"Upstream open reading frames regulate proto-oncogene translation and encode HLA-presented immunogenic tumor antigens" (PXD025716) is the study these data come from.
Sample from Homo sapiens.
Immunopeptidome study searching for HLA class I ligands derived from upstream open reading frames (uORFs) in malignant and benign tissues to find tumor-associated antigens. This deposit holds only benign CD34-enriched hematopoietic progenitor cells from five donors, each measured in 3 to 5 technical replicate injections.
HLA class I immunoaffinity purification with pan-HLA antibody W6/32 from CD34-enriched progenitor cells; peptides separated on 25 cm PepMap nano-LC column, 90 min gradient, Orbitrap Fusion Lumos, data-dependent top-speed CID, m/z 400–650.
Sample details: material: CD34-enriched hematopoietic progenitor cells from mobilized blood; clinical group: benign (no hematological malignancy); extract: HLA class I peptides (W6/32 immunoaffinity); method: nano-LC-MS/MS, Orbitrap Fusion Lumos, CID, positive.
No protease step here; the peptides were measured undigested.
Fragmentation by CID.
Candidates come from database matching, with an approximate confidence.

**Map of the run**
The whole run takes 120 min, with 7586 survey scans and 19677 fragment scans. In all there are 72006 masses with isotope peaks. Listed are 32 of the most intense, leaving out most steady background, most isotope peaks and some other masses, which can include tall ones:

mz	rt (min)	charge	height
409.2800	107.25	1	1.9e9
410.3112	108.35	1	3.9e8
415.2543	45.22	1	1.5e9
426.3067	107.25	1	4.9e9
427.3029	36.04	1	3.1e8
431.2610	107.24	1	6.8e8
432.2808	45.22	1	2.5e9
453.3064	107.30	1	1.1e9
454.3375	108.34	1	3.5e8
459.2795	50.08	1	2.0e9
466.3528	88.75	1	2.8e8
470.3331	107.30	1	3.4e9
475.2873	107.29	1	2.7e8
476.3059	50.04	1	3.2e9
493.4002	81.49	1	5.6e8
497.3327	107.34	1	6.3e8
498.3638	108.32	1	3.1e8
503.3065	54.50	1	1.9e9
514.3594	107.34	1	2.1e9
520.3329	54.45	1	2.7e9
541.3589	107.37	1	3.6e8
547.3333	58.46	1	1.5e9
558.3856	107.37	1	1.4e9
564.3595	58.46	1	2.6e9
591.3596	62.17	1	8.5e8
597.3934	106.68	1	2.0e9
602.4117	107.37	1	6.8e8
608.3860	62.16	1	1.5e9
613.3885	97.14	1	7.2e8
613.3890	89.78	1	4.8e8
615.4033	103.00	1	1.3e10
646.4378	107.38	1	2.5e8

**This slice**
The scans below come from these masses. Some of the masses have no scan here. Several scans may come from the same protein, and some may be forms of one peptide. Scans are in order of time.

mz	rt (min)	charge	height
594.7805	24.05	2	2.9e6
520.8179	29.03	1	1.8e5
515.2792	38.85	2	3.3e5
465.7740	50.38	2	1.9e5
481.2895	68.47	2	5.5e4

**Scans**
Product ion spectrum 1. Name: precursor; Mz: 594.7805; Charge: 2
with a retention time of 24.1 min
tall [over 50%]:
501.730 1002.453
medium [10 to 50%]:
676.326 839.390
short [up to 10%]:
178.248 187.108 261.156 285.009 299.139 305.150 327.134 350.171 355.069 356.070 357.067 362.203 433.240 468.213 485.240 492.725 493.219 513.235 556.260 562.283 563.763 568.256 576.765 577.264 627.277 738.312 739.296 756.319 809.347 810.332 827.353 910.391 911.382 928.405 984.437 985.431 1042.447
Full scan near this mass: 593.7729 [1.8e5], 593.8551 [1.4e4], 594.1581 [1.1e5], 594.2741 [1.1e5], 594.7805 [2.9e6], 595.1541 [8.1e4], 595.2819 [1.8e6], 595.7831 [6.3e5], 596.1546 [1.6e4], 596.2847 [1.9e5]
Proposed peptides:
- SVYYNEATGGK | 99%
Protein: Tubulin beta chain (TUBB, P07437)
Identified fragments: 261.156 [y3]; 362.203 [y4]; 433.240 [y5]; 562.283 [y6]; 676.326 [y7]; 839.390 [y8]; 1002.453 [y9]; 501.730 [y9²⁺]; 187.108 [b2]; 350.171 [b3]; 513.235 [b4]; 627.277 [b5]; 756.319 [b6]; 827.353 [b7]; 928.405 [b8]; 985.431 [b9]; 1042.447 [b10]; 984.437 [y9-H2O]; 492.725 [y9-H2O²⁺]; 493.219 [y9-NH3²⁺]; 738.312 [b6-H2O]; 739.296 [b6-NH3]; 809.347 [b7-H2O]; 810.332 [b7-NH3]; 910.391 [b8-H2O]; 911.382 [b8-NH3]; 485.240 [a4]; 299.139 [int. YY-CO]; 327.134 [int. YY]

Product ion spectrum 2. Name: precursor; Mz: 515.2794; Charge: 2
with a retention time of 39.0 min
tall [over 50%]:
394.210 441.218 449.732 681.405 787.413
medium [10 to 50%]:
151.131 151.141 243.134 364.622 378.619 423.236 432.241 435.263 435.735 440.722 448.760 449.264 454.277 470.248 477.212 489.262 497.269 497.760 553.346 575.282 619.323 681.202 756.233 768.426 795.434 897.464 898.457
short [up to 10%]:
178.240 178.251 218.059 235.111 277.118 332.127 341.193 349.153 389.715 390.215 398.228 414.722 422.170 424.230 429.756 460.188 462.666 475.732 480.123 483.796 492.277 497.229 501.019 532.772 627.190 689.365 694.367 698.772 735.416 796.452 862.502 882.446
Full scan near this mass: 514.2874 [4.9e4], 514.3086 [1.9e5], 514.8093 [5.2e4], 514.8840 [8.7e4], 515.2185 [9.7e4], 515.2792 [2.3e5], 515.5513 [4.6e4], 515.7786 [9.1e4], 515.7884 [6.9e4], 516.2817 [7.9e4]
Proposed peptides:
- SPRLVQNCL | 99%
Protein: Junction plakoglobin (JUP, P14923)
Identified fragments: 235.111 [y2]; 349.153 [y3]; 477.212 [y4]; 689.365 [y6]; 423.236 [y7²⁺]; 341.193 [b3]; 454.277 [b4]; 553.346 [b5]; 681.405 [b6]; 398.228 [b7²⁺]; 898.457 [b8]; 449.732 [b8²⁺]; 332.127 [y3-NH3]; 460.188 [y4-NH3]; 414.722 [y7-NH3²⁺]; 389.715 [b7-NH3²⁺]; 440.722 [b8-H2O²⁺]; 441.218 [b8-NH3²⁺]

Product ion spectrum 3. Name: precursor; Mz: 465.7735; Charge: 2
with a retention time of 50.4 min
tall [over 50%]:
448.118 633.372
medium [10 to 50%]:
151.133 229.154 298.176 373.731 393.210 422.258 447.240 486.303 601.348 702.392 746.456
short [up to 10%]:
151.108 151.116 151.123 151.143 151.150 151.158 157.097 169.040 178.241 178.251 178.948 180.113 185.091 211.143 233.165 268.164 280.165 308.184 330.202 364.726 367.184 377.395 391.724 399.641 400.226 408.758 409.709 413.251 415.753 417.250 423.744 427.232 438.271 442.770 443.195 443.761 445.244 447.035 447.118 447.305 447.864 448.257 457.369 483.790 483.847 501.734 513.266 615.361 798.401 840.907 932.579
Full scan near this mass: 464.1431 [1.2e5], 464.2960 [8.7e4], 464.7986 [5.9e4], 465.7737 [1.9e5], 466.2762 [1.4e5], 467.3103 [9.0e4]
Proposed peptides:
- SPLFRTPL | 99%
Protein: Tyrosine-protein phosphatase non-receptor type 12 (PTPN12, Q05209)
Identified fragments: 229.154 [y2]; 330.202 [y3]; 486.303 [y4]; 633.372 [y5]; 746.456 [y6]; 373.731 [y6²⁺]; 422.258 [y7²⁺]; 185.091 [b2]; 298.176 [b3]; 445.244 [b4]; 601.348 [b5]; 702.392 [b6]; 400.226 [b7²⁺]; 211.143 [y2-H2O]; 615.361 [y5-H2O]; 308.184 [y5-H2O²⁺]; 364.726 [y6-H2O²⁺]; 413.251 [y7-H2O²⁺]; 280.165 [b3-H2O]; 427.232 [b4-H2O]; 157.097 [a2]; 417.250 [a4]

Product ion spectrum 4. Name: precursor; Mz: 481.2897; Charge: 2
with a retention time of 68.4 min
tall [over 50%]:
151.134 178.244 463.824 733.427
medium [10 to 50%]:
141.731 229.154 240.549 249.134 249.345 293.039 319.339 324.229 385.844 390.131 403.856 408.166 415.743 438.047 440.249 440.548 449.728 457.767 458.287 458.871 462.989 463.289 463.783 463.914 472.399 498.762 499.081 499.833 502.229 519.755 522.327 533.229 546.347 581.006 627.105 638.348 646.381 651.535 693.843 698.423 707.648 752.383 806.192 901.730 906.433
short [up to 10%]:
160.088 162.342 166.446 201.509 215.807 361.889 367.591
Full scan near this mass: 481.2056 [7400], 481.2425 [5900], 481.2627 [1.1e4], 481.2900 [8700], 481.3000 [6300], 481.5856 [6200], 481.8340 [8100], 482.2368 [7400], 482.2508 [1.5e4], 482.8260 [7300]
Proposed peptides:
- LPIPTPNPL | 90%
Protein: Splicing regulatory glutamine/lysine-rich protein 1 (SREK1, Q8WXA9)
Identified fragments: 229.154 [y2]; 440.249 [y4]; 638.348 [y6]; 324.229 [b3]; 522.327 [b5]; 733.427 [b7]

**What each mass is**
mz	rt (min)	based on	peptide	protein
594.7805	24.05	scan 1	SVYYNEATGGK	TUBB
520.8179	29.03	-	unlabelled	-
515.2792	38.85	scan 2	SPRLVQNCL	JUP
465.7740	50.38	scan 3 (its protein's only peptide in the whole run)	SPLFRTPL	PTPN12 (rests on one peptide)
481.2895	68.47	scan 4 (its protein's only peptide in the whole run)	LPIPTPNPL	SREK1 (rests on one peptide)